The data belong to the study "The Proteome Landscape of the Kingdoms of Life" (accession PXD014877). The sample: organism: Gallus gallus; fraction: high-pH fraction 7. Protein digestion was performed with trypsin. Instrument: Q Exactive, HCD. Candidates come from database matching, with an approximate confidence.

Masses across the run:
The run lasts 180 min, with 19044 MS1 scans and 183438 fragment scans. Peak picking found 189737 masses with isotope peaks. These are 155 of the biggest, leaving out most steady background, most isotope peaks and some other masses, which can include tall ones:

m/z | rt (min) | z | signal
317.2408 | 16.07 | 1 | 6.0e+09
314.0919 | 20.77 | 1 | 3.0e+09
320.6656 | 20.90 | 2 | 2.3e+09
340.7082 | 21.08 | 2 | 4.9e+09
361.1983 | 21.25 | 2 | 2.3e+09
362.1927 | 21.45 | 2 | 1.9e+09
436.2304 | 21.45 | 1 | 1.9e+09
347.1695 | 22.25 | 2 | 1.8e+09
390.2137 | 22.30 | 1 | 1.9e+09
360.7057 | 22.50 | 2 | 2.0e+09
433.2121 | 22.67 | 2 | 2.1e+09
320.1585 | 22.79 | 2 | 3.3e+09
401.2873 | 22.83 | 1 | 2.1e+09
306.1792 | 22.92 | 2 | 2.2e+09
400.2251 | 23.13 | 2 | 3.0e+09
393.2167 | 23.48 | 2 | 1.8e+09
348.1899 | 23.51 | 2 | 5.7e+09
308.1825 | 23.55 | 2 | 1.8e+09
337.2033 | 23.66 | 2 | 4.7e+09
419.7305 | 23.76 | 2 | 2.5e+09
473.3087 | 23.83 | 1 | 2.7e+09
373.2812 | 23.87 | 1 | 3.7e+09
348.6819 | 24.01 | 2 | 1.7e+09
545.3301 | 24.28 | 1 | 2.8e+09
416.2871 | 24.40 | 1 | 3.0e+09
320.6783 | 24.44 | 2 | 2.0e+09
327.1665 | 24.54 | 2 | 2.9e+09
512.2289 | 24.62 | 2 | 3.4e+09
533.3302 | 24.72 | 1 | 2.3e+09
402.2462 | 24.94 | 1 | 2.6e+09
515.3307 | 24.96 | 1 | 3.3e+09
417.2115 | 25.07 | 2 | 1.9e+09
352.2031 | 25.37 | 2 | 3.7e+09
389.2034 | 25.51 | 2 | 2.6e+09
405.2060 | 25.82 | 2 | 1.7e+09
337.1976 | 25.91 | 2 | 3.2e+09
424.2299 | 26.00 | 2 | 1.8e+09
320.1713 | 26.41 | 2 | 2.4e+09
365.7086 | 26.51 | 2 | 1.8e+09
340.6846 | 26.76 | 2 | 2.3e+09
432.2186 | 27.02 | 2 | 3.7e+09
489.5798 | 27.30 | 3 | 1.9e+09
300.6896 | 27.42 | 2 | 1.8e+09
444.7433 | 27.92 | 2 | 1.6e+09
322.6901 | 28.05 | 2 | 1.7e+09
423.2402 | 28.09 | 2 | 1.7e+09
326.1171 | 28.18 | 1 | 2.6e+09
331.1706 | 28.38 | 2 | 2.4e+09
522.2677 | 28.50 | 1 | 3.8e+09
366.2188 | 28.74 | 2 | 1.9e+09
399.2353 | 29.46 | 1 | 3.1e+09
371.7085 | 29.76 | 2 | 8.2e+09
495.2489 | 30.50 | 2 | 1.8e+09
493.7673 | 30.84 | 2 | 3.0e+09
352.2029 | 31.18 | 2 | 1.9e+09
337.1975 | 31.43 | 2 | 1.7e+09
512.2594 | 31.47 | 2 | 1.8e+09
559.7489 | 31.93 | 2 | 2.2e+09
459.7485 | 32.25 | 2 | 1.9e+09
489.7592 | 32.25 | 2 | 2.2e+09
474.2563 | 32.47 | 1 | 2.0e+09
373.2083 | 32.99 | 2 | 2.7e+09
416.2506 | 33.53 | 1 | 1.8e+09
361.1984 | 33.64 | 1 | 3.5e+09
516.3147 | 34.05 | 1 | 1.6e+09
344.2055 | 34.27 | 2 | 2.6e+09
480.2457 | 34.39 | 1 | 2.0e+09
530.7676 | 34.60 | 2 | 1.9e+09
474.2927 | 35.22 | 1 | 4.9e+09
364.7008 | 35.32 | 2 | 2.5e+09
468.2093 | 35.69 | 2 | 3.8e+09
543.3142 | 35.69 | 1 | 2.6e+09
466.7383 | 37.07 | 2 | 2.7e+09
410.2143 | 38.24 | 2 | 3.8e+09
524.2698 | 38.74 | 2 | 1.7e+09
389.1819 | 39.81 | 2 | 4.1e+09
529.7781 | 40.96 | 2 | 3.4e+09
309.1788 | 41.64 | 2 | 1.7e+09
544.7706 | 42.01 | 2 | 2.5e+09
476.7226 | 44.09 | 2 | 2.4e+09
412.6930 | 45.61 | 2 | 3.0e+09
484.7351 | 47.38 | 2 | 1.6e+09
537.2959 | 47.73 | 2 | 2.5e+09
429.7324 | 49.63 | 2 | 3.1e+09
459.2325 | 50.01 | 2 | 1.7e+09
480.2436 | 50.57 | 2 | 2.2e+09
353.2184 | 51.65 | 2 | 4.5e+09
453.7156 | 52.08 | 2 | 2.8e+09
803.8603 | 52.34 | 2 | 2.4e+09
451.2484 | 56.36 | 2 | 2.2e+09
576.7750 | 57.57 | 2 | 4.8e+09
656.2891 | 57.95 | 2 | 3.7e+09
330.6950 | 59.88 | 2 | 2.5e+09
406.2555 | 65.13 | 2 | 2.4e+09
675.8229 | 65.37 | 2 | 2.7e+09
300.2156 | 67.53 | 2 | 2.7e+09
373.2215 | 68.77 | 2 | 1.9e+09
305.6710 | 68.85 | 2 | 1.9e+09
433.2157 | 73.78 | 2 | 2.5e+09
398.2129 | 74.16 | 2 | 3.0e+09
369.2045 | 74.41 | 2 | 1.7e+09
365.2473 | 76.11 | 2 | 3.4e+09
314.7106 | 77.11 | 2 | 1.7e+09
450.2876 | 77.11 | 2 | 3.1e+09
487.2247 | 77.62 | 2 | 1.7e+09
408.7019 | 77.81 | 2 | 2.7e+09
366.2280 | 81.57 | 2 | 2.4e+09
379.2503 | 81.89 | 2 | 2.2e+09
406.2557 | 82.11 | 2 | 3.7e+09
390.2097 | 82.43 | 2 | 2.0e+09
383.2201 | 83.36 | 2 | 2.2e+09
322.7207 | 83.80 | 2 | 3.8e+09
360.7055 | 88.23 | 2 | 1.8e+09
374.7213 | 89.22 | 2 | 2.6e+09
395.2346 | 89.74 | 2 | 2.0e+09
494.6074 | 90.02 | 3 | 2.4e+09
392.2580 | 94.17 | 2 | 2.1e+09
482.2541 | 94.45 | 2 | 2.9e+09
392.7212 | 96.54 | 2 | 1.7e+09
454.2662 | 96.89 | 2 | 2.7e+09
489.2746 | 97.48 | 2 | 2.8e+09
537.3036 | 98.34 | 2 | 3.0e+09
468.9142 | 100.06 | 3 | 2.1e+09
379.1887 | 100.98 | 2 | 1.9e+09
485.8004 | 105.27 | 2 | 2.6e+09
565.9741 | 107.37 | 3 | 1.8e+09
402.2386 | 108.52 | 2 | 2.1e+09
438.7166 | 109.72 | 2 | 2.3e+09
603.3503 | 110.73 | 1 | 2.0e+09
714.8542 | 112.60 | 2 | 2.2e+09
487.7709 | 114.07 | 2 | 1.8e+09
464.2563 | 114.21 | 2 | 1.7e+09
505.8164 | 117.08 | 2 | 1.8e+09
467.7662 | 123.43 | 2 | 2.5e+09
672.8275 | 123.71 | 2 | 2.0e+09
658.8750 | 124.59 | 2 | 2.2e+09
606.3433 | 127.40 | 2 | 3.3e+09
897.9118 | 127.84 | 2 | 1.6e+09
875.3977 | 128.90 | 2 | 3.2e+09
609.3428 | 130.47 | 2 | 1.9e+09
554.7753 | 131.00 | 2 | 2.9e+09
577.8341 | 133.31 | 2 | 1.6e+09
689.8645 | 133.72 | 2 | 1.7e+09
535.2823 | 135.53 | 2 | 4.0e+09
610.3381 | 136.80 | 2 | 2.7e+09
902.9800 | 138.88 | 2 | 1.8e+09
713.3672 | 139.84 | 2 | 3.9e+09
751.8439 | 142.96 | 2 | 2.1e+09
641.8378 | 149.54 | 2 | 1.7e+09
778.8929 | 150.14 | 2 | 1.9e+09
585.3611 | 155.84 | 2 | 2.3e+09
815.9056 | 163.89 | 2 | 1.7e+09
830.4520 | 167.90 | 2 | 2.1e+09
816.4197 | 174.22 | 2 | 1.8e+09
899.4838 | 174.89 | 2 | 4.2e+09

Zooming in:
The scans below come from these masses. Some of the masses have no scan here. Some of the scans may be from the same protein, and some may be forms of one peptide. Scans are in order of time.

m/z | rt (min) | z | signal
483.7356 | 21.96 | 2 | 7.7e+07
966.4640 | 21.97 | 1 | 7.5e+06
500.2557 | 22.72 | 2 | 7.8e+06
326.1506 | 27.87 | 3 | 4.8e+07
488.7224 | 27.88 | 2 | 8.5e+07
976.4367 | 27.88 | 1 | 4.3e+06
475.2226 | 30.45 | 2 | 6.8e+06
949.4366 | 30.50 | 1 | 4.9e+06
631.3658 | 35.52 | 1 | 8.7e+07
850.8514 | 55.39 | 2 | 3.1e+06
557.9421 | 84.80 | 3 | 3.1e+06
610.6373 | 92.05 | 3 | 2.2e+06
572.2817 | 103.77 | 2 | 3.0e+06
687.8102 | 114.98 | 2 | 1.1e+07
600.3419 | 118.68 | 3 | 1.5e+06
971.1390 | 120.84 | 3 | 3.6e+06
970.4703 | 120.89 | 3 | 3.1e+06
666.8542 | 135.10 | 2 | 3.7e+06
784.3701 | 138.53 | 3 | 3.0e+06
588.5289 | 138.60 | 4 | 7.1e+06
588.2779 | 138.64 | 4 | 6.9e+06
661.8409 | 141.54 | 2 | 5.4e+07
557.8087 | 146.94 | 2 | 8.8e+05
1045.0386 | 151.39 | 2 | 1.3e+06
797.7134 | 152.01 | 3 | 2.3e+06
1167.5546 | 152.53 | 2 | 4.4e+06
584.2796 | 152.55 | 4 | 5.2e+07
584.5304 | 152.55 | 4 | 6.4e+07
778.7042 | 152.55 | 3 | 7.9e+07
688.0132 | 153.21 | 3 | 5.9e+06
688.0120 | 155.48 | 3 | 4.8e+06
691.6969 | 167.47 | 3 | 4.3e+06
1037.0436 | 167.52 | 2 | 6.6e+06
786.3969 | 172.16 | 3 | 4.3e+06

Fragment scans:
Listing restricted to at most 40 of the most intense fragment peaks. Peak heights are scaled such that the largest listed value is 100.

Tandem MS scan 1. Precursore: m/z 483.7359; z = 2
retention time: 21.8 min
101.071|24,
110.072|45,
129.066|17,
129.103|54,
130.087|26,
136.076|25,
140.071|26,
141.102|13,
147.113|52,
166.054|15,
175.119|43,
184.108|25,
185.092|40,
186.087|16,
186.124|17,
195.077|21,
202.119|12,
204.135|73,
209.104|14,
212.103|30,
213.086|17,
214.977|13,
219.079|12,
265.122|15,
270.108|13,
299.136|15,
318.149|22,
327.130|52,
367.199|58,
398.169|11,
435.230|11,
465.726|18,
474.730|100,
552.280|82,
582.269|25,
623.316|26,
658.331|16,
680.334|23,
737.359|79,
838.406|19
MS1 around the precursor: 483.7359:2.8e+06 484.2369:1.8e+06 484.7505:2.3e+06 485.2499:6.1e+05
Best hit: QTGGAGQYGK
Chance of being right: 0.99
From: Elongation factor G, mitochondrial (GFM1, F1P0J0)
What each peak is: 101.071: a1 | 129.066: int GA | 129.103: y1-H2O | 130.087: y1-NH3 | 136.076: imm. Y | 147.113: y1 | 186.087: int GQ | 186.124: y2-H2O | 202.119: a2 | 204.135: y2 | 212.103: b2-H2O | 213.086: b2-NH3 | 270.108: b3-NH3 | 327.130: b4-NH3 | 367.199: y3 | 398.169: b5-NH3 | 474.730: prec-H2O++ | 552.280: y5 | 582.269: b7-H2O | 623.316: y6 | 680.334: y7 | 737.359: y8 | 838.406: y9

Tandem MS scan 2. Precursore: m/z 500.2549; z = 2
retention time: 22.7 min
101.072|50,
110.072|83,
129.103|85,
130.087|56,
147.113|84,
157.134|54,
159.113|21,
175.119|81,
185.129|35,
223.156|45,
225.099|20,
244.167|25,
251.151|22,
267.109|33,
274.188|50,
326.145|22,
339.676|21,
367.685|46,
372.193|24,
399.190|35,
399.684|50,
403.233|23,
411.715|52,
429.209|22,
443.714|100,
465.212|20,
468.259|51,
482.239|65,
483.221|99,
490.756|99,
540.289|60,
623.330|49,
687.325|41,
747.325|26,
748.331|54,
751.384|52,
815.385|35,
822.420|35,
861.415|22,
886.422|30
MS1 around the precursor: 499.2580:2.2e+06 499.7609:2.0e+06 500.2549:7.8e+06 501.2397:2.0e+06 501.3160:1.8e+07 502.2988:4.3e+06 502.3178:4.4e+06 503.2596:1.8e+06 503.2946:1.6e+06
Best hit: IAQM[+15.9949]HEVR
Chance of being right: 0.99
From: Elongation factor G, mitochondrial (GFM1, F1P0J0)
What each peak is: 101.072: imm. Q | 110.072: imm. H | 157.134: a2 | 175.119: y1 | 185.129: b2 | 274.188: y2 | 399.190: y6-H2O++ | 399.684: y6-NH3++ | 403.233: y3 | 411.715: y7-CH4SO++ | 443.714: y7++ | 468.259: prec-CH4SO++ | 540.289: y4 | 623.330: y5-CH4SO | 687.325: y5 | 751.384: y6-CH4SO | 815.385: y6 | 822.420: y7-CH4SO | 886.422: y7

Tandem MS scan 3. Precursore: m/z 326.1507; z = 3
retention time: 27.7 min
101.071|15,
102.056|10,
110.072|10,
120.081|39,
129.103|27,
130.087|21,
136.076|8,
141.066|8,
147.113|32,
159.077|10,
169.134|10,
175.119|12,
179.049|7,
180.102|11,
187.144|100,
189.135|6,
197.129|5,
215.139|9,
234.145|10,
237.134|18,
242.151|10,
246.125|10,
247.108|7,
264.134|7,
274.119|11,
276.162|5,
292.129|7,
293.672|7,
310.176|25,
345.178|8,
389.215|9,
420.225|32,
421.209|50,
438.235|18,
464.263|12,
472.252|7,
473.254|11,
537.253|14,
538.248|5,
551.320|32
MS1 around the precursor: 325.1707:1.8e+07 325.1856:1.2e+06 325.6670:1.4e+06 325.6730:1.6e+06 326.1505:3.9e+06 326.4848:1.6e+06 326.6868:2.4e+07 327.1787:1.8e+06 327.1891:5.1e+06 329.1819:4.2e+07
Best hit: VHFDDESK
Chance of being right: 0.50
From: Elongation factor G, mitochondrial (GFM1, F1P0J0), if the peptide is right
What each peak is: 102.056: imm. E | 110.072: imm. H | 120.081: imm. F | 129.103: y1-H2O | 130.087: y1-NH3 | 147.113: y1 | 234.145: y2 | 237.134: b2 | 345.178: y3-H2O

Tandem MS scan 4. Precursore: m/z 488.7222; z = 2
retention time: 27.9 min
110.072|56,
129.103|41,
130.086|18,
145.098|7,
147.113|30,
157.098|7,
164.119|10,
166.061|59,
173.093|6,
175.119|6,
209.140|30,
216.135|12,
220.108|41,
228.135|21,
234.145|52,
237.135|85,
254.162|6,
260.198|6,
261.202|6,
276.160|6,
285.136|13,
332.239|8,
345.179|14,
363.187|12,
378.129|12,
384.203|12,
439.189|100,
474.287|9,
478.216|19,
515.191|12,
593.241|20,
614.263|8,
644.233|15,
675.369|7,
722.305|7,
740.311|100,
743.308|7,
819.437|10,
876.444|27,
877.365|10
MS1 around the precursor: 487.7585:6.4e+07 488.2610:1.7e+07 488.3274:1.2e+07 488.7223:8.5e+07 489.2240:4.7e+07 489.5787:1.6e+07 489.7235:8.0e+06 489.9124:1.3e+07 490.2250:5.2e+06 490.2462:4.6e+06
Best hit: VHFDDESK
Chance of being right: 0.99
From: Elongation factor G, mitochondrial (GFM1, F1P0J0)
What each peak is: 110.072: imm. H | 129.103: y1-H2O | 130.086: y1-NH3 | 147.113: y1 | 209.140: a2 | 216.135: y2-H2O | 234.145: y2 | 237.135: b2 | 285.136: int HF | 345.179: y3-H2O | 363.187: y3 | 378.129: int FDD | 384.203: b3 | 439.189: y7++ | 478.216: y4 | 515.191: int HFDD | 593.241: y5 | 614.263: b5 | 722.305: y6-H2O | 740.311: y6 | 743.308: b6 | 877.365: y7

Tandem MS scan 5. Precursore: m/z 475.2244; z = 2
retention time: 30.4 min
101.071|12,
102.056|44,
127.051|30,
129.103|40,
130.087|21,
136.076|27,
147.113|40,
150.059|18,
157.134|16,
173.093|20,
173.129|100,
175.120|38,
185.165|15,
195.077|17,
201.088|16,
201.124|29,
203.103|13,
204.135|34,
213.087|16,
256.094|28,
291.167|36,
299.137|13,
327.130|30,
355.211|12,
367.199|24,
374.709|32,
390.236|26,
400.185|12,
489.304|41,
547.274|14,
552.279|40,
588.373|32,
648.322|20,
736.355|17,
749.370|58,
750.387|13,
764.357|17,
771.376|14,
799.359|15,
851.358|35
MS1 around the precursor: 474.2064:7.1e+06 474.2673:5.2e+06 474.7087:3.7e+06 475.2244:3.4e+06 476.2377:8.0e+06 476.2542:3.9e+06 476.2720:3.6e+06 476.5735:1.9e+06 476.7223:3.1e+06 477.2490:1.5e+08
Compared with scan 1, the neutral mass is about 17.02 Da lighter. The peaks in common include that scan's y1, y2, y3 and y5.
Best hit: [-17.0265]-QTGGAGQYGK
Chance of being right: 0.99
From: Elongation factor G, mitochondrial (GFM1, F1P0J0)
What each peak is: 101.071: imm. Q | 129.103: y1-H2O | 130.087: y1-NH3 | 136.076: imm. Y | 147.113: y1 | 195.077: b2-H2O | 204.135: y2 | 213.087: b2 | 299.137: a4 | 327.130: b4 | 367.199: y3 | 552.279: y5

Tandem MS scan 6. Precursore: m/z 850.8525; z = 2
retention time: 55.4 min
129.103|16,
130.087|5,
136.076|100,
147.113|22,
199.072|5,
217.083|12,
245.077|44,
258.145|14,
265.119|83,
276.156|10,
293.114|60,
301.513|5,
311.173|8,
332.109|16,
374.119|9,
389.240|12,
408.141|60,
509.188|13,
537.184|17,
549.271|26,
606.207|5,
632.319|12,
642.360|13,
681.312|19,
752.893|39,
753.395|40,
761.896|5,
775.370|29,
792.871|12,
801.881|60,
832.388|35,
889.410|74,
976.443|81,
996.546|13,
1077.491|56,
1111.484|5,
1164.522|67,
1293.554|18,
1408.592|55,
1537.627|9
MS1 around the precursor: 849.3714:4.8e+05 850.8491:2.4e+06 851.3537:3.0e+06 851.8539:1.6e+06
Best hit: YEDESTSGGPEC[+57.0215]LEK
Chance of being right: 0.99
From: Erythroid differentiation regulatory factor 1 (EDRF1, A0A8V0XFQ7)
What each peak is: 129.103: y1-H2O | 130.087: y1-NH3 | 136.076: imm. Y | 147.113: y1 | 199.072: int ES-H2O | 217.083: int ES | 245.077: int ED | 258.145: y2-H2O | 265.119: a2 | 276.156: y2 | 293.114: b2 | 332.109: int DES | 374.119: int EDE | 389.240: y3 | 408.141: b3 | 509.188: a4 | 537.184: b4 | 549.271: y4 | 606.207: b5-H2O | 775.370: y6 | 832.388: y7 | 889.410: y8 | 976.443: y9 | 1077.491: y10 | 1164.522: y11 | 1293.554: y12 | 1408.592: y13 | 1537.627: y14

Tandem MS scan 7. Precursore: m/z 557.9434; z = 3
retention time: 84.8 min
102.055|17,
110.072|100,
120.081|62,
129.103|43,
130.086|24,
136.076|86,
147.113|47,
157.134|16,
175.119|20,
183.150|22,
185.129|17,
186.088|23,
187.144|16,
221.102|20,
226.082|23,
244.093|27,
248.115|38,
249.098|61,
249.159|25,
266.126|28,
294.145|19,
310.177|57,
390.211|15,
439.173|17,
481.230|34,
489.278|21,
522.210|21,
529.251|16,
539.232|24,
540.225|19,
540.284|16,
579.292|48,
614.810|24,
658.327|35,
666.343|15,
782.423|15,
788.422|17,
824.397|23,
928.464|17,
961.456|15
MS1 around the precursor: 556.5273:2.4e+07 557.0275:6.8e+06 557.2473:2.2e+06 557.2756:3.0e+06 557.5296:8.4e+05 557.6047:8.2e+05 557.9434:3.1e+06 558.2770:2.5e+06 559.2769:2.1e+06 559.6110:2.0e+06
Best hit: ENISAPVHFEYTHK
Chance of being right: 0.99
From: Elongation factor G, mitochondrial (GFM1, F1P0J0)
What each peak is: 102.055: a1 | 110.072: imm. H | 120.081: imm. F | 129.103: y1-H2O | 130.086: y1-NH3 | 136.076: imm. Y | 147.113: y1 | 226.082: b2-H2O | 244.093: b2 | 481.230: y7++ | 579.292: y9++ | 614.810: y10++ | 658.327: y11++ | 824.397: y6 | 961.456: y7

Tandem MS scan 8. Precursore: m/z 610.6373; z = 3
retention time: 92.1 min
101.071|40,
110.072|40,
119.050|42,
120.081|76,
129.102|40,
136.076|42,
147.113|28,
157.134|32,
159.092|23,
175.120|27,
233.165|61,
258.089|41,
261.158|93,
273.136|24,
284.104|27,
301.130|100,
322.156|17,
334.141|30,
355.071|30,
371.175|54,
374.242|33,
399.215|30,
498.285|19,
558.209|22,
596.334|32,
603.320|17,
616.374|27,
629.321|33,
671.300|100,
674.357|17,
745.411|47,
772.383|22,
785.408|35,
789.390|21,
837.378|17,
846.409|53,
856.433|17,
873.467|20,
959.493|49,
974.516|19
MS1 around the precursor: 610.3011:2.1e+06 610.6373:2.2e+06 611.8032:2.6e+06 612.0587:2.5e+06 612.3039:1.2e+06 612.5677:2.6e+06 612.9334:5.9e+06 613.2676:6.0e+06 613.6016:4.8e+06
Best hit: YHPC[+57.0215]LPSTQEEIINK as its M+1 isotope
Chance of being right: 0.99
From: Elongation factor G, mitochondrial (GFM1, F1P0J0)
What each peak is: 101.071: imm. Q | 110.072: imm. H | 129.102: y1-H2O | 136.076: imm. Y | 147.113: y1 | 258.089: int PC[+57.0215] | 261.158: y2 | 273.136: a2 | 301.130: b2 | 371.175: int PC[+57.0215]L | 374.242: y3 | 558.209: b4 | 616.374: y5 | 671.300: b5 | 745.411: y6 | 837.378: b7-H2O | 856.433: y7-NH3 | 873.467: y7 | 974.516: y8

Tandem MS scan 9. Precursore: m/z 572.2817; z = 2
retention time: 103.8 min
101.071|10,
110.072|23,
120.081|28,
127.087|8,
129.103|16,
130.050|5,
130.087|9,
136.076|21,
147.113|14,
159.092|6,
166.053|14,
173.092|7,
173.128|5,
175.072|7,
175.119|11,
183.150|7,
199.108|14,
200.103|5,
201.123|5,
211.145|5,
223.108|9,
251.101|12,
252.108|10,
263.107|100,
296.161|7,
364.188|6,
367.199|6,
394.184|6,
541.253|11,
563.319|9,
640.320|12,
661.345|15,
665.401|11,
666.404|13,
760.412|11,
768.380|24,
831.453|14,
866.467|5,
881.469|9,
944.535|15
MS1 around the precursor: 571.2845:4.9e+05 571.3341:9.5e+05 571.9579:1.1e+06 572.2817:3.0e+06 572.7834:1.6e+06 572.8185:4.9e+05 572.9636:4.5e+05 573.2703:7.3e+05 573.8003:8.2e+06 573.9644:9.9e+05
Best hit: HNAAFVQIPM[+15.9949]
Chance of being right: 0.99
From: Elongation factor G, mitochondrial (GFM1, F1P0J0)
What each peak is: 101.071: imm. Q | 110.072: imm. H | 120.081: imm. F | 166.053: y1 | 183.150: int IP-CO | 199.108: y2-CH4SO | 211.145: int IP | 252.108: b2 | 263.107: y2 | 394.184: b4 | 541.253: b5 | 640.320: b6 | 768.380: b7 | 881.469: b8

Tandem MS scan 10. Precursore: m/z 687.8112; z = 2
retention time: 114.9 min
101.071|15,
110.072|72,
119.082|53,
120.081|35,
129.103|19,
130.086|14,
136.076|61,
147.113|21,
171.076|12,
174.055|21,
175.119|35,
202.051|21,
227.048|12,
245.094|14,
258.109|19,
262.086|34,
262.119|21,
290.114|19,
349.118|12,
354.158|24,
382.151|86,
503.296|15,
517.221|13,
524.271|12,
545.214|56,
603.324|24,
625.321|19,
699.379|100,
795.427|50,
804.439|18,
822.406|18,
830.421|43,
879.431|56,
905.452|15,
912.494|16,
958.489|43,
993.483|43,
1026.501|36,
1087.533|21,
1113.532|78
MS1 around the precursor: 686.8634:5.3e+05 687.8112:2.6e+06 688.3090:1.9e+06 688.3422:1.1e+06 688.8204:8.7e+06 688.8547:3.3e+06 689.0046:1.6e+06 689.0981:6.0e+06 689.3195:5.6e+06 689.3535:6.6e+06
Best hit: TC[+57.0215]SFGGFDLTNR
Chance of being right: 0.99
From: SAM and SH3 domain-containing protein 1 (SASH1, A0A8V0XU49)
What each peak is: 120.081: imm. F | 175.119: y1 | 262.086: b2 | 262.119: int FGG | 349.118: b3 | 503.296: y4 | 822.406: y7 | 879.431: y8 | 1026.501: y9 | 1113.532: y10

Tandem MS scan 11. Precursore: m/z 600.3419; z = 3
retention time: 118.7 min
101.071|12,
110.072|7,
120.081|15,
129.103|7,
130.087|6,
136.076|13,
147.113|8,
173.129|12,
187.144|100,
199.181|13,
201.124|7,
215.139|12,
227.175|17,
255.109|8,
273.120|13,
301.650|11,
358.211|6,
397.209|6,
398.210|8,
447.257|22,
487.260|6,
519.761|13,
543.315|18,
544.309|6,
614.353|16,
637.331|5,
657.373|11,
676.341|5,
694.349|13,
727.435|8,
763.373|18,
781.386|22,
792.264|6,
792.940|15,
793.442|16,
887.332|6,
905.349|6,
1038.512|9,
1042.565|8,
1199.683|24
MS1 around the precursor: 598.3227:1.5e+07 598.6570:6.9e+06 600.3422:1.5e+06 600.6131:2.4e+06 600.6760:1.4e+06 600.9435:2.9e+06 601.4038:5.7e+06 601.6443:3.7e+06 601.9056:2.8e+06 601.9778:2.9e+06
Best hit: TIGTNIPK[+57.0215]QFVPAVEK
Chance of being right: 0.35
From: Elongation factor G, mitochondrial (GFM1, F1P0J0), if the peptide is right
What each peak is: 101.071: imm. Q | 120.081: imm. F | 129.103: y1-H2O | 130.087: y1-NH3 | 147.113: y1 | 187.144: a2 | 215.139: b2 | 255.109: int GTN-H2O | 273.120: int GTN | 397.209: int PAVE | 543.315: y5 | 657.373: int PK[+57.0215]QFV | 792.940: y14++ | 793.442: y14++ isotope | 1199.683: y10

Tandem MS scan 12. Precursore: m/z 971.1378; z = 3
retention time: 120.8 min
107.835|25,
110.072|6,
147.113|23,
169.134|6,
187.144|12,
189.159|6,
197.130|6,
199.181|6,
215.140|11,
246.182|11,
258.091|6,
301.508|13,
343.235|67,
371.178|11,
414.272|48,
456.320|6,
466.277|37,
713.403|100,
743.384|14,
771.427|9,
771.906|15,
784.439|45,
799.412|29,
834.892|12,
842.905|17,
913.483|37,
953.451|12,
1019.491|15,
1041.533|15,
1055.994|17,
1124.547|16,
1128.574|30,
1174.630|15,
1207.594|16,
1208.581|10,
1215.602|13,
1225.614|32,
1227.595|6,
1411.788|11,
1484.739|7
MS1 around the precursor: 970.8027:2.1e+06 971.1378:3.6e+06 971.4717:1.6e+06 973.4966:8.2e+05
Best hit: LTNGLYHPPMTPSGNNSSQEAPC[+57.0215]LPVK as its M+2 isotope
Chance of being right: 0.99
From: SAM and SH3 domain-containing protein 1 (SASH1, A0A8V0XU49)
What each peak is: 110.072: imm. H | 147.113: y1 | 187.144: a2 | 197.130: b2-H2O | 215.140: b2 | 246.182: y2 | 258.091: int PC[+57.0215] | 343.235: y3 | 371.178: int PC[+57.0215]L | 456.320: y4 | 713.403: y6 | 784.439: y7 | 799.412: b7 | 842.905: y16++ | 913.483: y8 | 1041.533: y9 | 1055.994: y20++ | 1124.547: b10 | 1128.574: y10 | 1207.594: b11-H2O | 1208.581: b11-NH3 | 1215.602: y11 | 1225.614: b11

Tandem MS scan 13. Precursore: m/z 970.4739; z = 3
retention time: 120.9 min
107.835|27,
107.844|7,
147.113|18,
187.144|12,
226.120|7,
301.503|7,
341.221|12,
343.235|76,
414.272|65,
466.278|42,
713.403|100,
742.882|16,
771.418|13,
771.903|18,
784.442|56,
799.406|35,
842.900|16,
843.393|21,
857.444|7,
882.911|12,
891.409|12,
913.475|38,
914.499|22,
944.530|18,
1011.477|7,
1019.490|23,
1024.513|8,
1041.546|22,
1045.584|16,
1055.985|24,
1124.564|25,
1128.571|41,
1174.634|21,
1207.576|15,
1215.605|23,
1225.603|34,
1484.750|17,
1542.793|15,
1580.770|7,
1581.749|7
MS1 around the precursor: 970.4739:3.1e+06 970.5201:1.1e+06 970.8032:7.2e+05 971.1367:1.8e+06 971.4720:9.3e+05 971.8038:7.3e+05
Best hit: LTNGLYHPPMTPSGNNSSQEAPC[+57.0215]LPVK
Chance of being right: 0.90
From: SAM and SH3 domain-containing protein 1 (SASH1, A0A8V0XU49)
What each peak is: 147.113: y1 | 187.144: a2 | 343.235: y3 | 713.403: y6 | 771.418: a7 | 784.442: y7 | 799.406: b7 | 842.900: y16++ | 882.911: b17-NH3++ | 891.409: b17++ | 913.475: y8 | 1024.513: y9-NH3 | 1041.546: y9 | 1055.985: y20++ | 1124.564: b10 | 1128.571: y10 | 1207.576: b11-H2O | 1215.605: y11 | 1225.603: b11 | 1580.770: b15

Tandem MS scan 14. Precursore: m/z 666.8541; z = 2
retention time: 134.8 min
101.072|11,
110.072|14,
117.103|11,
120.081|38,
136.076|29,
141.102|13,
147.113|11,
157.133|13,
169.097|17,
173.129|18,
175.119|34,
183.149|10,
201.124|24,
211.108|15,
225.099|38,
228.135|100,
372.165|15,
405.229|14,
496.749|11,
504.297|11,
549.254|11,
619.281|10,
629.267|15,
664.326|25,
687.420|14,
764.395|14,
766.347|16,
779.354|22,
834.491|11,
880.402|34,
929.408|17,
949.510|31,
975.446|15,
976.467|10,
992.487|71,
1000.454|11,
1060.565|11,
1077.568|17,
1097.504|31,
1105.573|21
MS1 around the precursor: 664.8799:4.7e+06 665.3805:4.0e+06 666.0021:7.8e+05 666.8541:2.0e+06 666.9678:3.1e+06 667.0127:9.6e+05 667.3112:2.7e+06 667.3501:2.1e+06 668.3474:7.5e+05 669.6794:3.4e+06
Best hit: VQIPMGLEGNFK
Chance of being right: 0.80
From: Elongation factor G, mitochondrial (GFM1, F1P0J0), if the peptide is right
What each peak is: 101.072: imm. Q | 120.081: imm. F | 147.113: y1 | 211.108: b2-NH3 | 228.135: b2 | 496.749: y9++ | 764.395: y7 | 992.487: y9 | 1105.573: y10

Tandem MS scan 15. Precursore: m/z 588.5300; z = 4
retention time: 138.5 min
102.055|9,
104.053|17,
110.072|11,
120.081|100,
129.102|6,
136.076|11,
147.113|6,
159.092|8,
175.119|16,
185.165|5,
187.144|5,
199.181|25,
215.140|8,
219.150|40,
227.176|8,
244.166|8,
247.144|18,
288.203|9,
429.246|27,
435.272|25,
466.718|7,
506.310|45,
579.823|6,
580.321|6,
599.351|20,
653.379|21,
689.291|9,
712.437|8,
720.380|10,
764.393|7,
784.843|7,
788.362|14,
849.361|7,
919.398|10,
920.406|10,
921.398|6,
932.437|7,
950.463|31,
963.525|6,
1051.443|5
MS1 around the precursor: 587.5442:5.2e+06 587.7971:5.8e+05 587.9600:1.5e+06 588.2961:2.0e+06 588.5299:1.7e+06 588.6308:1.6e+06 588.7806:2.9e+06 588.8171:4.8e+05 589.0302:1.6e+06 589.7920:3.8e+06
Best hit: FVLEDGAHHM[+15.9949]VDSNEFAFIR as its M+1 isotope
Chance of being right: 0.90
From: Elongation factor G, mitochondrial (GFM1, F1P0J0)
What each peak is: 102.055: imm. E | 104.053: imm. M | 110.072: imm. H | 120.081: imm. F | 175.119: y1 | 219.150: a2 | 247.144: b2 | 288.203: y2 | 435.272: y3 | 506.310: y4 | 653.379: y5 | 784.843: b14++ | 849.361: b15++

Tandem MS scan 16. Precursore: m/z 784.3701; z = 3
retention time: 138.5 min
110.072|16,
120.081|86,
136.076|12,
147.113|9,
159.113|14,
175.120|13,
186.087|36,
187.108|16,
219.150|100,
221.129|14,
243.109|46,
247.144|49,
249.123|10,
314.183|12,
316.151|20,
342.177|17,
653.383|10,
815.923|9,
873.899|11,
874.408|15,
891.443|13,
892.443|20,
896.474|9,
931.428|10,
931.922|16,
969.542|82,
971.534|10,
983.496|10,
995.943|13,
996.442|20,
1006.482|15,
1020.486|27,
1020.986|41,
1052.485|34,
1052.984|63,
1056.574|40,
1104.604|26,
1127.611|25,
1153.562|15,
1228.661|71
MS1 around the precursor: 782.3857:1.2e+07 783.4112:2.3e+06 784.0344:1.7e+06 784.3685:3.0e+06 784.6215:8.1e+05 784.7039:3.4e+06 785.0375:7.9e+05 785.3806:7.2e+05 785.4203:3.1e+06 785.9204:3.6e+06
Best hit: FVLEDGAHHM[+15.9949]VDSNEFAFIR as its M+1 isotope
Chance of being right: 0.90
From: Elongation factor G, mitochondrial (GFM1, F1P0J0)
What each peak is: 110.072: imm. H | 120.081: imm. F | 175.120: y1 | 219.150: a2 | 247.144: b2 | 653.383: y5 | 873.899: y15++ | 874.408: y15++ isotope | 896.474: y7 | 931.428: y16++ | 931.922: y16++ isotope | 983.496: y8 | 995.943: y17++ | 996.442: y17++ isotope | 1006.482: b9 | 1020.486: y18-CH4SO++ | 1020.986: y18-CH4SO++ isotope | 1052.485: y18++ | 1052.984: y18++ isotope

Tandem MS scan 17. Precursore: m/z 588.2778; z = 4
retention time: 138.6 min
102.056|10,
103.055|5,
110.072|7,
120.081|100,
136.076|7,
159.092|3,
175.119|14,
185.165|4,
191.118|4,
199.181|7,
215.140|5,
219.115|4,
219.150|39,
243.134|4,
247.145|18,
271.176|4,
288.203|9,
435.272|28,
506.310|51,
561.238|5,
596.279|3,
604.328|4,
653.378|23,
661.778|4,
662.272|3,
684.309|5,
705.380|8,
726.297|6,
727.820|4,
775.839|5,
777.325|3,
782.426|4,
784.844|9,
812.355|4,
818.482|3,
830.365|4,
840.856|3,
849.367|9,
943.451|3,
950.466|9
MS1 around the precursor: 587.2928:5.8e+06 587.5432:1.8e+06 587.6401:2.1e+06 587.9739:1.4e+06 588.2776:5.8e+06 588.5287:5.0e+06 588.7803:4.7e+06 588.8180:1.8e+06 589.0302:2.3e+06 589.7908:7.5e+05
Best hit: FVLEDGAHHM[+15.9949]VDSNEFAFIR
Chance of being right: 0.90
From: Elongation factor G, mitochondrial (GFM1, F1P0J0)
What each peak is: 102.056: imm. E | 110.072: imm. H | 120.081: imm. F | 175.119: y1 | 191.118: int FA-CO | 215.140: int LE-CO | 219.115: int FA | 219.150: a2 | 243.134: int LE | 247.145: b2 | 271.176: y2-NH3 | 288.203: y2 | 435.272: y3 | 506.310: y4 | 653.378: y5 | 684.309: b12++ | 727.820: b13++ | 775.839: b14-H2O++ | 782.426: y6 | 784.844: b14++ | 840.856: b15-NH3++ | 849.367: b15++

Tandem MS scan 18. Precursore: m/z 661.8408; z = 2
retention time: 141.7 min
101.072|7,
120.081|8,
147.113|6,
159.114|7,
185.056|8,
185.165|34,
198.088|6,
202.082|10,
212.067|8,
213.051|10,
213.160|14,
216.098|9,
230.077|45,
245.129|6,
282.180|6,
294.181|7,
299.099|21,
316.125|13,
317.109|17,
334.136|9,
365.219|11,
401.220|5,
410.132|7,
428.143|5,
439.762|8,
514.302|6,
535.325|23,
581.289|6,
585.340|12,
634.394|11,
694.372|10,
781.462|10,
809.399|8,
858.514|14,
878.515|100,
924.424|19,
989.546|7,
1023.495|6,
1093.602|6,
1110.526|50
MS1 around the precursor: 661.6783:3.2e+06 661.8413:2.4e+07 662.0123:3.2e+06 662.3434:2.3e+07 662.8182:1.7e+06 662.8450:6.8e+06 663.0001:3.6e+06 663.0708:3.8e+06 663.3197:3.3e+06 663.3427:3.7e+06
Best hit: DNSQPFVGLAFK
Chance of being right: 0.99
From: Elongation factor G, mitochondrial (GFM1, F1P0J0)
What each peak is: 101.072: imm. Q | 120.081: imm. F | 147.113: y1 | 198.088: int SQ-H2O | 202.082: a2 | 212.067: b2-H2O | 213.051: b2-NH3 | 216.098: int SQ | 230.077: b2 | 245.129: int PF | 294.181: y2 | 299.099: b3-H2O | 317.109: b3 | 365.219: y3 | 401.220: int PFVG | 428.143: b4-NH3 | 439.762: y8++ | 514.302: int PFVGL | 535.325: y5 | 585.340: int PFVGLA | 634.394: y6 | 781.462: y7 | 878.515: y8 | 989.546: y9-NH3 | 1093.602: y10

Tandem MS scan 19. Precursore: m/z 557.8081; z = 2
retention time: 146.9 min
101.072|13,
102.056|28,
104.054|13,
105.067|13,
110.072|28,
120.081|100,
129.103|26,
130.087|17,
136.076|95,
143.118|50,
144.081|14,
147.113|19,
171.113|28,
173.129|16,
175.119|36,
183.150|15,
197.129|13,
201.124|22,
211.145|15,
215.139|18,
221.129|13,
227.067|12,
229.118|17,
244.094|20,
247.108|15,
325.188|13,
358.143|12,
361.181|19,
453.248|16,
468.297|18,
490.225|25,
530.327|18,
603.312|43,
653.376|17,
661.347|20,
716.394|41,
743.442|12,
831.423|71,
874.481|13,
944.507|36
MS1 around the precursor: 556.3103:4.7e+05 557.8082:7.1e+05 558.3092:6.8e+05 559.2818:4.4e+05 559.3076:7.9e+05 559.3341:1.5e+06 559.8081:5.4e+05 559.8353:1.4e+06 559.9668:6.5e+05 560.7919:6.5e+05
Best hit: GIIDLIEE[+57.0215]R
Chance of being right: 0.70
Runners-up: GIIDLIE[+57.0215]ER - 0.05
The fragments leave the site open.
From: Elongation factor G, mitochondrial (GFM1, F1P0J0), if the peptide is right
What each peak is, taking the likeliest candidate: 102.056: imm. E | 143.118: a2 | 171.113: b2 | 175.119: y1 | 361.181: y2 | 490.225: y3 | 603.312: y4 | 716.394: y5 | 831.423: y6 | 944.507: y7

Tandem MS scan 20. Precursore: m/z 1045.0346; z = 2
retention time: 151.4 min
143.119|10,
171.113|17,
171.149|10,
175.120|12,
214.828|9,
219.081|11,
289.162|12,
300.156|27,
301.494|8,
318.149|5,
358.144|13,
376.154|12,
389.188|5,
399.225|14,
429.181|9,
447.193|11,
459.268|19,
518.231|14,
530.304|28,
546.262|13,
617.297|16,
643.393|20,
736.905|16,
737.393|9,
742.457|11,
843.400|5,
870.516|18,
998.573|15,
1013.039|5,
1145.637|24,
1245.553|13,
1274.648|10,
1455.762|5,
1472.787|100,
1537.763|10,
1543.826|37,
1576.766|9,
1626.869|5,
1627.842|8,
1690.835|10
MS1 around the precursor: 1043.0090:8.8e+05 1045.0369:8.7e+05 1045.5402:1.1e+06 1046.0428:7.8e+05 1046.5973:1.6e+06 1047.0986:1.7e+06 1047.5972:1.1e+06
Best hit: AVEVM[+15.9949]APTEFQGAVIAGINR
Chance of being right: 0.90
From: Elongation factor G, mitochondrial (GFM1, F1P0J0)
What each peak is: 143.119: a2 | 171.113: b2 | 175.120: y1 | 219.081: int M[+15.9949]A | 289.162: y2 | 300.156: b3 | 318.149: int VM[+15.9949]A | 358.144: int EVM[+15.9949]-H2O | 376.154: int EVM[+15.9949] | 399.225: b4 | 447.193: int EVM[+15.9949]A | 459.268: y4 | 530.304: y5 | 546.262: b5 | 617.297: b6 | 643.393: y6 | 736.905: y14++ | 742.457: y7 | 870.516: y9 | 998.573: y10 | 1013.039: prec-CH4SO++ | 1145.637: y11 | 1455.762: y14-NH3 | 1472.787: y14 | 1543.826: y15 | 1626.869: y16-CH4SO

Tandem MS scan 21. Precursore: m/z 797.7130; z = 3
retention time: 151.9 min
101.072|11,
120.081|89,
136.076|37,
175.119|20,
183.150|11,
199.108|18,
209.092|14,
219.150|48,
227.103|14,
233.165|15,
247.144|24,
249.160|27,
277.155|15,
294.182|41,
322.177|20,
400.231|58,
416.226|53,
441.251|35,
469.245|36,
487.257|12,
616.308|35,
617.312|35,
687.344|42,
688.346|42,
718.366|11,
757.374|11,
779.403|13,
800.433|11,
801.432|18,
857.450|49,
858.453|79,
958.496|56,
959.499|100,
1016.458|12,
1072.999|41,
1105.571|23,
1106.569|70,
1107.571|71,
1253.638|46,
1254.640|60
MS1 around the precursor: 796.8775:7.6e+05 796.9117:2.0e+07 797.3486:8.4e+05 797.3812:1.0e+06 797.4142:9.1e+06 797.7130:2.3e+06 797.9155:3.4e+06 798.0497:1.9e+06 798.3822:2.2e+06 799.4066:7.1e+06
Best hit: no confident match

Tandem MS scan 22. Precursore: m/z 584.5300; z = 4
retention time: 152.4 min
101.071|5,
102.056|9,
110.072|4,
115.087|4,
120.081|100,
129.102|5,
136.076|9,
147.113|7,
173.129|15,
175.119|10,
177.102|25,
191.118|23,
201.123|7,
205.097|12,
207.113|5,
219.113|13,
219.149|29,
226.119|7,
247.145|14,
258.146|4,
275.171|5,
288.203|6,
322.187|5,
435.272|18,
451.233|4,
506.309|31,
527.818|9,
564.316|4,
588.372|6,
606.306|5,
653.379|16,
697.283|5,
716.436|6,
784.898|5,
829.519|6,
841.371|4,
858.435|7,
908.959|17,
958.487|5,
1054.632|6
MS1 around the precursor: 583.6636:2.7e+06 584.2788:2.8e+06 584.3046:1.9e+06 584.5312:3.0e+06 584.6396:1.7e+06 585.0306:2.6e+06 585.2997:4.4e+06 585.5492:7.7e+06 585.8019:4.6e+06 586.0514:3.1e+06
Best hit: FVLEDGAHHMVDSNEFAFIR as its M+1 isotope
Chance of being right: 0.90
From: Elongation factor G, mitochondrial (GFM1, F1P0J0)
What each peak is: 102.056: imm. E | 110.072: imm. H | 120.081: imm. F | 175.119: y1 | 191.118: int FA-CO | 219.113: int FA | 219.149: a2 | 247.145: b2 | 288.203: y2 | 435.272: y3 | 506.309: y4 | 653.379: y5 | 841.371: b15++

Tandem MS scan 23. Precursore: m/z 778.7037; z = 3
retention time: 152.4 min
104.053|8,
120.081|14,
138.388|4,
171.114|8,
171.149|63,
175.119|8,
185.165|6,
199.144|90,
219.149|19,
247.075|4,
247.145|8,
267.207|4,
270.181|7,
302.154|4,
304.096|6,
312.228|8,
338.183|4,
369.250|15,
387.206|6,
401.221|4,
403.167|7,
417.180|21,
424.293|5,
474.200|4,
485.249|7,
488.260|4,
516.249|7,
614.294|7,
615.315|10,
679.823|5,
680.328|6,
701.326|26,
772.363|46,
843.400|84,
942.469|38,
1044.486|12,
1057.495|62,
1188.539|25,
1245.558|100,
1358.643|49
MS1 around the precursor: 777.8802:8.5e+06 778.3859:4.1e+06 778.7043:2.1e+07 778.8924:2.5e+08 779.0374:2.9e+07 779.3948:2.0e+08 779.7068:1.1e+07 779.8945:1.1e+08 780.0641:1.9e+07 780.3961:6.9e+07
Best hit: FVLEDGAHHMVDSNEFAFIR
Chance of being right: 0.60
From: Elongation factor G, mitochondrial (GFM1, F1P0J0), if the peptide is right
What each peak is: 104.053: imm. M | 120.081: imm. F | 175.119: y1 | 219.149: a2 | 247.145: b2 | 1044.486: y18++
Probable co-eluting peptide: VVIGMDVAASEFYR (2+, m/z 778.89): 199.144: b2 | 312.228: b3 | 338.183: y2 | 369.250: b4 | 485.249: y3 | 614.294: y4 | 615.315: b6 | 701.326: y5 | 772.363: y6 | 843.400: y7 | 942.469: y8 | 1057.495: y9 | 1188.539: y10 | 1245.558: y11 | 1358.643: y12

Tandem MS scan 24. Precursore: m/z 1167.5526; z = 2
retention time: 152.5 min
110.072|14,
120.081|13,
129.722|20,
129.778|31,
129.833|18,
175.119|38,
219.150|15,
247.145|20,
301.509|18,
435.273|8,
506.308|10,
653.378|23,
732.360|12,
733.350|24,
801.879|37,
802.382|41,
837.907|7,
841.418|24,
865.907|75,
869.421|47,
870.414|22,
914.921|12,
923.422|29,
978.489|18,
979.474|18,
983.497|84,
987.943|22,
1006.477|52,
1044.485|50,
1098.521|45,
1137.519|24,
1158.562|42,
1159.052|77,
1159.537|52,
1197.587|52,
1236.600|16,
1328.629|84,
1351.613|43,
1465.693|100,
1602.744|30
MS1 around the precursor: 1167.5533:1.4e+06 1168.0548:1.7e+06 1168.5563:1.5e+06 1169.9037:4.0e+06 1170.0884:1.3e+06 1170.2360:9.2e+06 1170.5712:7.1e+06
Compared with scan 17, this peptide measures about 15.99 Da lighter. Recurring here: scan 17's b2, y1, y3, y4 and y5.
Best hit: FVLEDGAHHMVDSNEFAFIR
Chance of being right: 0.99
From: Elongation factor G, mitochondrial (GFM1, F1P0J0)
What each peak is: 110.072: imm. H | 120.081: imm. F | 175.119: y1 | 219.150: a2 | 247.145: b2 | 435.273: y3 | 506.308: y4 | 653.378: y5 | 732.360: b7 | 733.350: y12++ | 801.879: y13++ | 802.382: y13++ isotope | 841.418: a8 | 865.907: y15++ | 869.421: b8 | 923.422: y16++ | 983.497: y8 | 987.943: y17++ | 1006.477: b9 | 1044.485: y18++ | 1098.521: y9 | 1137.519: b10 | 1159.052: prec-NH3++ | 1197.587: y10 | 1328.629: y11 | 1351.613: b12 | 1465.693: y12 | 1602.744: y13

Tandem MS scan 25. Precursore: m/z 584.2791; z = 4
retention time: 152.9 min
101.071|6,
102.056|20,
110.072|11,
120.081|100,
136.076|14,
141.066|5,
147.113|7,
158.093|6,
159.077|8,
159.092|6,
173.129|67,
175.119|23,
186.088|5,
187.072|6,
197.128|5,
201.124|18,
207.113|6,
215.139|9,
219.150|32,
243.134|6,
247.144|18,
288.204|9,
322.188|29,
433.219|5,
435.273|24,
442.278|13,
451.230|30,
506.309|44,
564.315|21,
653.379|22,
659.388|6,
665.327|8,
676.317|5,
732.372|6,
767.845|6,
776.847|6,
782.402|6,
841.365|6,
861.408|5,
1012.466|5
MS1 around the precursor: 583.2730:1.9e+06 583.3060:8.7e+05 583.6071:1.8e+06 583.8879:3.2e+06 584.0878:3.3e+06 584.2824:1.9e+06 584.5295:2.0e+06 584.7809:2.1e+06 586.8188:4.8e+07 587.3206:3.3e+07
Same neutral mass as scan 24, in a different charge state and at about the same time. The peaks in common include that scan's b2, y1, y3, y4 and y5.
Best hit: FVLEDGAHHMVDSNEFAFIR
Chance of being right: 0.90
From: Elongation factor G, mitochondrial (GFM1, F1P0J0)
What each peak is: 102.056: imm. E | 110.072: imm. H | 120.081: imm. F | 158.093: y1-NH3 | 175.119: y1 | 215.139: int LE-CO | 219.150: a2 | 243.134: int LE | 247.144: b2 | 288.204: y2 | 435.273: y3 | 506.309: y4 | 653.379: y5 | 676.317: b12++ | 767.845: b14-H2O++ | 776.847: b14++ | 841.365: b15++

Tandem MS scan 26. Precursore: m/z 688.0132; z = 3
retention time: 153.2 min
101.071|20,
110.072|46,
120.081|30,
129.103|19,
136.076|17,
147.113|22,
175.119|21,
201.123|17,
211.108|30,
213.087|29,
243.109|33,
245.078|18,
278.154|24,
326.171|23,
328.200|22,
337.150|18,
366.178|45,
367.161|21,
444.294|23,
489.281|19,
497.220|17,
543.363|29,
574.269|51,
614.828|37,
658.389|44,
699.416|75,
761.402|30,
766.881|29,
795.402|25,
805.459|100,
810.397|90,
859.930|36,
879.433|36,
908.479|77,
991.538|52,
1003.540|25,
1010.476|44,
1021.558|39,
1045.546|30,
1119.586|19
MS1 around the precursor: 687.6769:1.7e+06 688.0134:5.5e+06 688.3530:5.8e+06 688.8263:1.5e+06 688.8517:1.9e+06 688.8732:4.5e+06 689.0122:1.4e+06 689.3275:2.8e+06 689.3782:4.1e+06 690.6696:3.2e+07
Best hit: ETIVSGMGELHLEIYSQR
Chance of being right: 0.90
From: Elongation factor G, mitochondrial (GFM1, F1P0J0)
What each peak is: 101.071: imm. Q | 110.072: imm. H | 136.076: imm. Y | 175.119: y1 | 213.087: b2-H2O | 326.171: b3-H2O | 766.881: y13++ | 795.402: y6 | 810.397: y14++ | 859.930: y15++ | 908.479: y7 | 1045.546: y8

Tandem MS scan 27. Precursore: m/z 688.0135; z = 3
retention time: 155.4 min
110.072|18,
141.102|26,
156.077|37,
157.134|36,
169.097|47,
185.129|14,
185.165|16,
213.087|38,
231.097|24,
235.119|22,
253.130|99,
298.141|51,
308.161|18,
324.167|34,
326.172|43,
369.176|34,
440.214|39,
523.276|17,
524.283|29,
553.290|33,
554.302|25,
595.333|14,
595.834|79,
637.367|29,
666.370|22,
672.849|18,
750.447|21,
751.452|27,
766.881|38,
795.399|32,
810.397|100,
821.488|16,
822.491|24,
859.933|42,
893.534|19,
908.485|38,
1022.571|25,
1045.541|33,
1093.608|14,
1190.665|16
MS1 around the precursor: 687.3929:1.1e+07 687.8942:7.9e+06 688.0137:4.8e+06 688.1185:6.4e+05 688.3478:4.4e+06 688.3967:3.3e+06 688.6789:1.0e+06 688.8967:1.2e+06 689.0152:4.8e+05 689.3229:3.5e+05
The same precursor as scan 26, but 2 min later. Recurring here: scan 26's y6, y7, y8, y13++, y14++ and y15++.
Best hit: ETIVSGMGELHLEIYSQR
Chance of being right: 0.99
From: Elongation factor G, mitochondrial (GFM1, F1P0J0)
What each peak is: 110.072: imm. H | 213.087: b2-H2O | 231.097: b2 | 326.172: b3-H2O | 523.276: y8++ | 672.849: y11++ | 766.881: y13++ | 795.399: y6 | 810.397: y14++ | 859.933: y15++ | 908.485: y7 | 1045.541: y8

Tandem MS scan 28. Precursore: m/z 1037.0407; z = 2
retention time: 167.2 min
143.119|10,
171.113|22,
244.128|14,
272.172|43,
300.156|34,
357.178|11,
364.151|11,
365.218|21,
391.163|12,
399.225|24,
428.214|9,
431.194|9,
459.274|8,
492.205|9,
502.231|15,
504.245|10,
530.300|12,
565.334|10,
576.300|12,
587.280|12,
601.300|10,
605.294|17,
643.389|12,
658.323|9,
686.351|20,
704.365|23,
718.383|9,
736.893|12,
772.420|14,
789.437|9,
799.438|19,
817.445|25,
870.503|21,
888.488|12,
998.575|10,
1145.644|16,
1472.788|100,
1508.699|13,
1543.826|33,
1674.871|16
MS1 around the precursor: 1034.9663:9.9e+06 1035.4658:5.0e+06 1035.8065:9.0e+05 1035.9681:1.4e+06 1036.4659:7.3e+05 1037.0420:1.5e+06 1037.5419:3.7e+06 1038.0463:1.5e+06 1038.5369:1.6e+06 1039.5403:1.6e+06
Relative to scan 20, the neutral mass is about 15.99 Da lighter. The peaks in common include scan 20's y5, y6, y9, y10, y11, y14, y14++ and y15. Shifted by that mass: that scan's b6 to 601.300.
Best hit: AVEVMAPTEFQGAVIAGINR
Chance of being right: 0.99
From: Elongation factor G, mitochondrial (GFM1, F1P0J0)
What each peak is: 143.119: a2 | 171.113: b2 | 300.156: b3 | 399.225: b4 | 431.194: int EVMA | 459.274: y4 | 530.300: y5 | 601.300: b6 | 643.389: y6 | 736.893: y14++ | 772.420: y15++ | 870.503: y9 | 998.575: y10 | 1145.644: y11 | 1472.788: y14 | 1543.826: y15 | 1674.871: y16

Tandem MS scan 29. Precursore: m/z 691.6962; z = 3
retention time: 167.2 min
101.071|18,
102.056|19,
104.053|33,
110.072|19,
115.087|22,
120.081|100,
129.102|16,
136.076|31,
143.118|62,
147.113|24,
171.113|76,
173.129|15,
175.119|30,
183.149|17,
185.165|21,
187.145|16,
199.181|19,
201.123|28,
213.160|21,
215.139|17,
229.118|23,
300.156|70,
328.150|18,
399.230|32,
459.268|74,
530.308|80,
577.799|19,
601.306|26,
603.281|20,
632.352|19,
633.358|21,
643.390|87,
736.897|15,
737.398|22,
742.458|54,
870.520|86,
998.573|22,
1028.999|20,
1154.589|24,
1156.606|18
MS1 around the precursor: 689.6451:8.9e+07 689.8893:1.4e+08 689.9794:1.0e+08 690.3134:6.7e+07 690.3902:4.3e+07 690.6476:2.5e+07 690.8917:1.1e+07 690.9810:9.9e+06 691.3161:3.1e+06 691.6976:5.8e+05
The same neutral mass as scan 28, in a different charge state and at about the same time. Recurring here: scan 28's b4, b6, y4, y5, y6, y9, y10 and y14++.
Best hit: AVEVMAPTEFQGAVIAGINR
Chance of being right: 0.99
From: Elongation factor G, mitochondrial (GFM1, F1P0J0)
What each peak is: 101.071: imm. Q | 102.056: imm. E | 104.053: imm. M | 120.081: imm. F | 143.118: a2 | 171.113: b2 | 175.119: y1 | 185.165: int VI-CO | 201.123: int VE-CO | 213.160: int VI | 229.118: int VE | 300.156: b3 | 328.150: int PTE | 399.230: b4 | 459.268: y4 | 530.308: y5 | 601.306: b6 | 603.281: int PTEFQ | 643.390: y6 | 736.897: y14++ | 737.398: y14++ isotope | 742.458: y7 | 870.520: y9 | 998.573: y10

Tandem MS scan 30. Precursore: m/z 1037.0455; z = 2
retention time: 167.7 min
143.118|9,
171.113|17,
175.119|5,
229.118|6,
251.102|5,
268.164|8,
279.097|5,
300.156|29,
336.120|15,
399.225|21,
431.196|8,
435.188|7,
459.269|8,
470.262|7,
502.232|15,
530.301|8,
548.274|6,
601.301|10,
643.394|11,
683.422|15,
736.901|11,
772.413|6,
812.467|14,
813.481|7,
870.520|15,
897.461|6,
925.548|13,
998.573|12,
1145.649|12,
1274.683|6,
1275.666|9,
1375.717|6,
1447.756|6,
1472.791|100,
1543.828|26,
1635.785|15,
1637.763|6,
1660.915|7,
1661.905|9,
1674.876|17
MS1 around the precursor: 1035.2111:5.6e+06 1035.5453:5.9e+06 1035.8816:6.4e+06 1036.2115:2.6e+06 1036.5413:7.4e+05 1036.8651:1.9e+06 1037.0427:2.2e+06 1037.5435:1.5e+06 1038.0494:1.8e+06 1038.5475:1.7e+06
The same precursor as scan 28. Shared peaks include scan 28's y9, y10, y11, y14, y14++, y15, y15++ and y16.
Best hit: AVEVMAPTEFQGAVIAGINR
Chance of being right: 0.99
From: Elongation factor G, mitochondrial (GFM1, F1P0J0)
What each peak is: 143.118: a2 | 171.113: b2 | 175.119: y1 | 229.118: int VE | 300.156: b3 | 399.225: b4 | 431.196: int EVMA | 459.269: y4 | 530.301: y5 | 601.301: b6 | 643.394: y6 | 736.901: y14++ | 772.413: y15++ | 813.481: y8 | 870.520: y9 | 998.573: y10 | 1145.649: y11 | 1274.683: y12 | 1375.717: y13 | 1472.791: y14 | 1543.828: y15 | 1674.876: y16

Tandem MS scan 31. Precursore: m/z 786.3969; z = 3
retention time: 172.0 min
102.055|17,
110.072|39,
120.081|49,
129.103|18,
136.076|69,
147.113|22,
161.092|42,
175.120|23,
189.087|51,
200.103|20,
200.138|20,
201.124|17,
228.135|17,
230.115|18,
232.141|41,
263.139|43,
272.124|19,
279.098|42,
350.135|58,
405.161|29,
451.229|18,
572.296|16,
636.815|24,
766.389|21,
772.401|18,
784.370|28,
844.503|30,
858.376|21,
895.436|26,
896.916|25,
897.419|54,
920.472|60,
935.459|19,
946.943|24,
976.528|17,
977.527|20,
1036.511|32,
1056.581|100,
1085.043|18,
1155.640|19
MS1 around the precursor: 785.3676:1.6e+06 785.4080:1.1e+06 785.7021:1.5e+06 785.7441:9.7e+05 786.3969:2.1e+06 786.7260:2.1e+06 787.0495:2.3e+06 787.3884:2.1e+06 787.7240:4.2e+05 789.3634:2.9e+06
Best hit: TSTDISMESIHVPDPVISVAMK
Chance of being right: 0.90
From: Elongation factor G, mitochondrial (GFM1, F1P0J0)
What each peak is: 102.055: imm. E | 110.072: imm. H | 129.103: y1-H2O | 147.113: y1 | 161.092: a2 | 189.087: b2 | 272.124: b3-H2O | 405.161: b4 | 844.503: y8 | 920.472: y17++ | 1056.581: y10 | 1085.043: y20++ | 1155.640: y11

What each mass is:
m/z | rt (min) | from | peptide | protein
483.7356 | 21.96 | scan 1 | QTGGAGQYGK | GFM1
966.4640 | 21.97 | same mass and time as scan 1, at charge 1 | QTGGAGQYGK | GFM1
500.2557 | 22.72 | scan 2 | IAQM[+15.9949]HEVR | GFM1
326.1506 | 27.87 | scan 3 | VHFDDESK (uncertain) | GFM1, if the peptide is right
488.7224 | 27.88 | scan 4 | VHFDDESK | GFM1
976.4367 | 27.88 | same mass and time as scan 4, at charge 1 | VHFDDESK | GFM1
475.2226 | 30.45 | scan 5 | [-17.0265]-QTGGAGQYGK | GFM1
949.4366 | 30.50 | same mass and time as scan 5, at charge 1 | [-17.0265]-QTGGAGQYGK | GFM1
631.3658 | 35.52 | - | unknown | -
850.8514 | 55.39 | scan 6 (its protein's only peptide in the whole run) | YEDESTSGGPEC[+57.0215]LEK | EDRF1 (rests on one peptide)
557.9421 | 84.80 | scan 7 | ENISAPVHFEYTHK | GFM1
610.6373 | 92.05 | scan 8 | YHPC[+57.0215]LPSTQEEIINK as its M+1 isotope | GFM1
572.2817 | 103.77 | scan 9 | HNAAFVQIPM[+15.9949] | GFM1
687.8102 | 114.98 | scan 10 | TC[+57.0215]SFGGFDLTNR | SASH1
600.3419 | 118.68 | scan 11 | TIGTNIPK[+57.0215]QFVPAVEK (only a guess) | GFM1, if the peptide is right
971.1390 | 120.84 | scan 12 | LTNGLYHPPMTPSGNNSSQEAPC[+57.0215]LPVK as its M+2 isotope | SASH1
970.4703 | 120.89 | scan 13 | LTNGLYHPPMTPSGNNSSQEAPC[+57.0215]LPVK | SASH1
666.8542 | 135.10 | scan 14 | VQIPMGLEGNFK (uncertain) | GFM1, if the peptide is right
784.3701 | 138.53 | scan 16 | FVLEDGAHHM[+15.9949]VDSNEFAFIR as its M+1 isotope | GFM1
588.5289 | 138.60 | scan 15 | FVLEDGAHHM[+15.9949]VDSNEFAFIR as its M+1 isotope | GFM1
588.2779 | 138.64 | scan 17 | FVLEDGAHHM[+15.9949]VDSNEFAFIR | GFM1
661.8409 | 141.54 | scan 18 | DNSQPFVGLAFK | GFM1
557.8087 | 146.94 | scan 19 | GIIDLIEE[+57.0215]R (uncertain) | GFM1, if the peptide is right
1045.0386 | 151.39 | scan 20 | AVEVM[+15.9949]APTEFQGAVIAGINR | GFM1
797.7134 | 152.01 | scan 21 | unknown | -
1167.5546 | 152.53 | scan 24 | FVLEDGAHHMVDSNEFAFIR | GFM1
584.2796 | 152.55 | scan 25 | FVLEDGAHHMVDSNEFAFIR | GFM1
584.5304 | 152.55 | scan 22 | FVLEDGAHHMVDSNEFAFIR as its M+1 isotope | GFM1
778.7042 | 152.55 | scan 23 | FVLEDGAHHMVDSNEFAFIR (uncertain) | GFM1, if the peptide is right
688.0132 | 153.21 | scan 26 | ETIVSGMGELHLEIYSQR | GFM1
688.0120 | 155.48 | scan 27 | ETIVSGMGELHLEIYSQR | GFM1
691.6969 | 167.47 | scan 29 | AVEVMAPTEFQGAVIAGINR | GFM1
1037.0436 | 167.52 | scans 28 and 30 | AVEVMAPTEFQGAVIAGINR | GFM1
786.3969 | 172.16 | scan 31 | TSTDISMESIHVPDPVISVAMK | GFM1

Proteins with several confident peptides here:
- Scans 1, 2, 4, 5, 7, 8, 9, 15, 16, 17, 18, 20, 22, 24, 25, 26, 27, 28, 29, 30 and 31: 11 peptides of Elongation factor G, mitochondrial (GFM1, F1P0J0). These scans cover residues 61-68, 184-193, 335-346, 422-443, 469-494, 514-527, 529-538, 596-615, 638-657 and 707-721 of its 738 residues. Scans 3, 11, 14, 19 and 23 may belong here too.
- Scans 10, 12 and 13: 2 peptides of SAM and SH3 domain-containing protein 1 (SASH1, A0A8V0XU49). These scans cover residues 546-557 and 1139-1165 of its 1384 residues.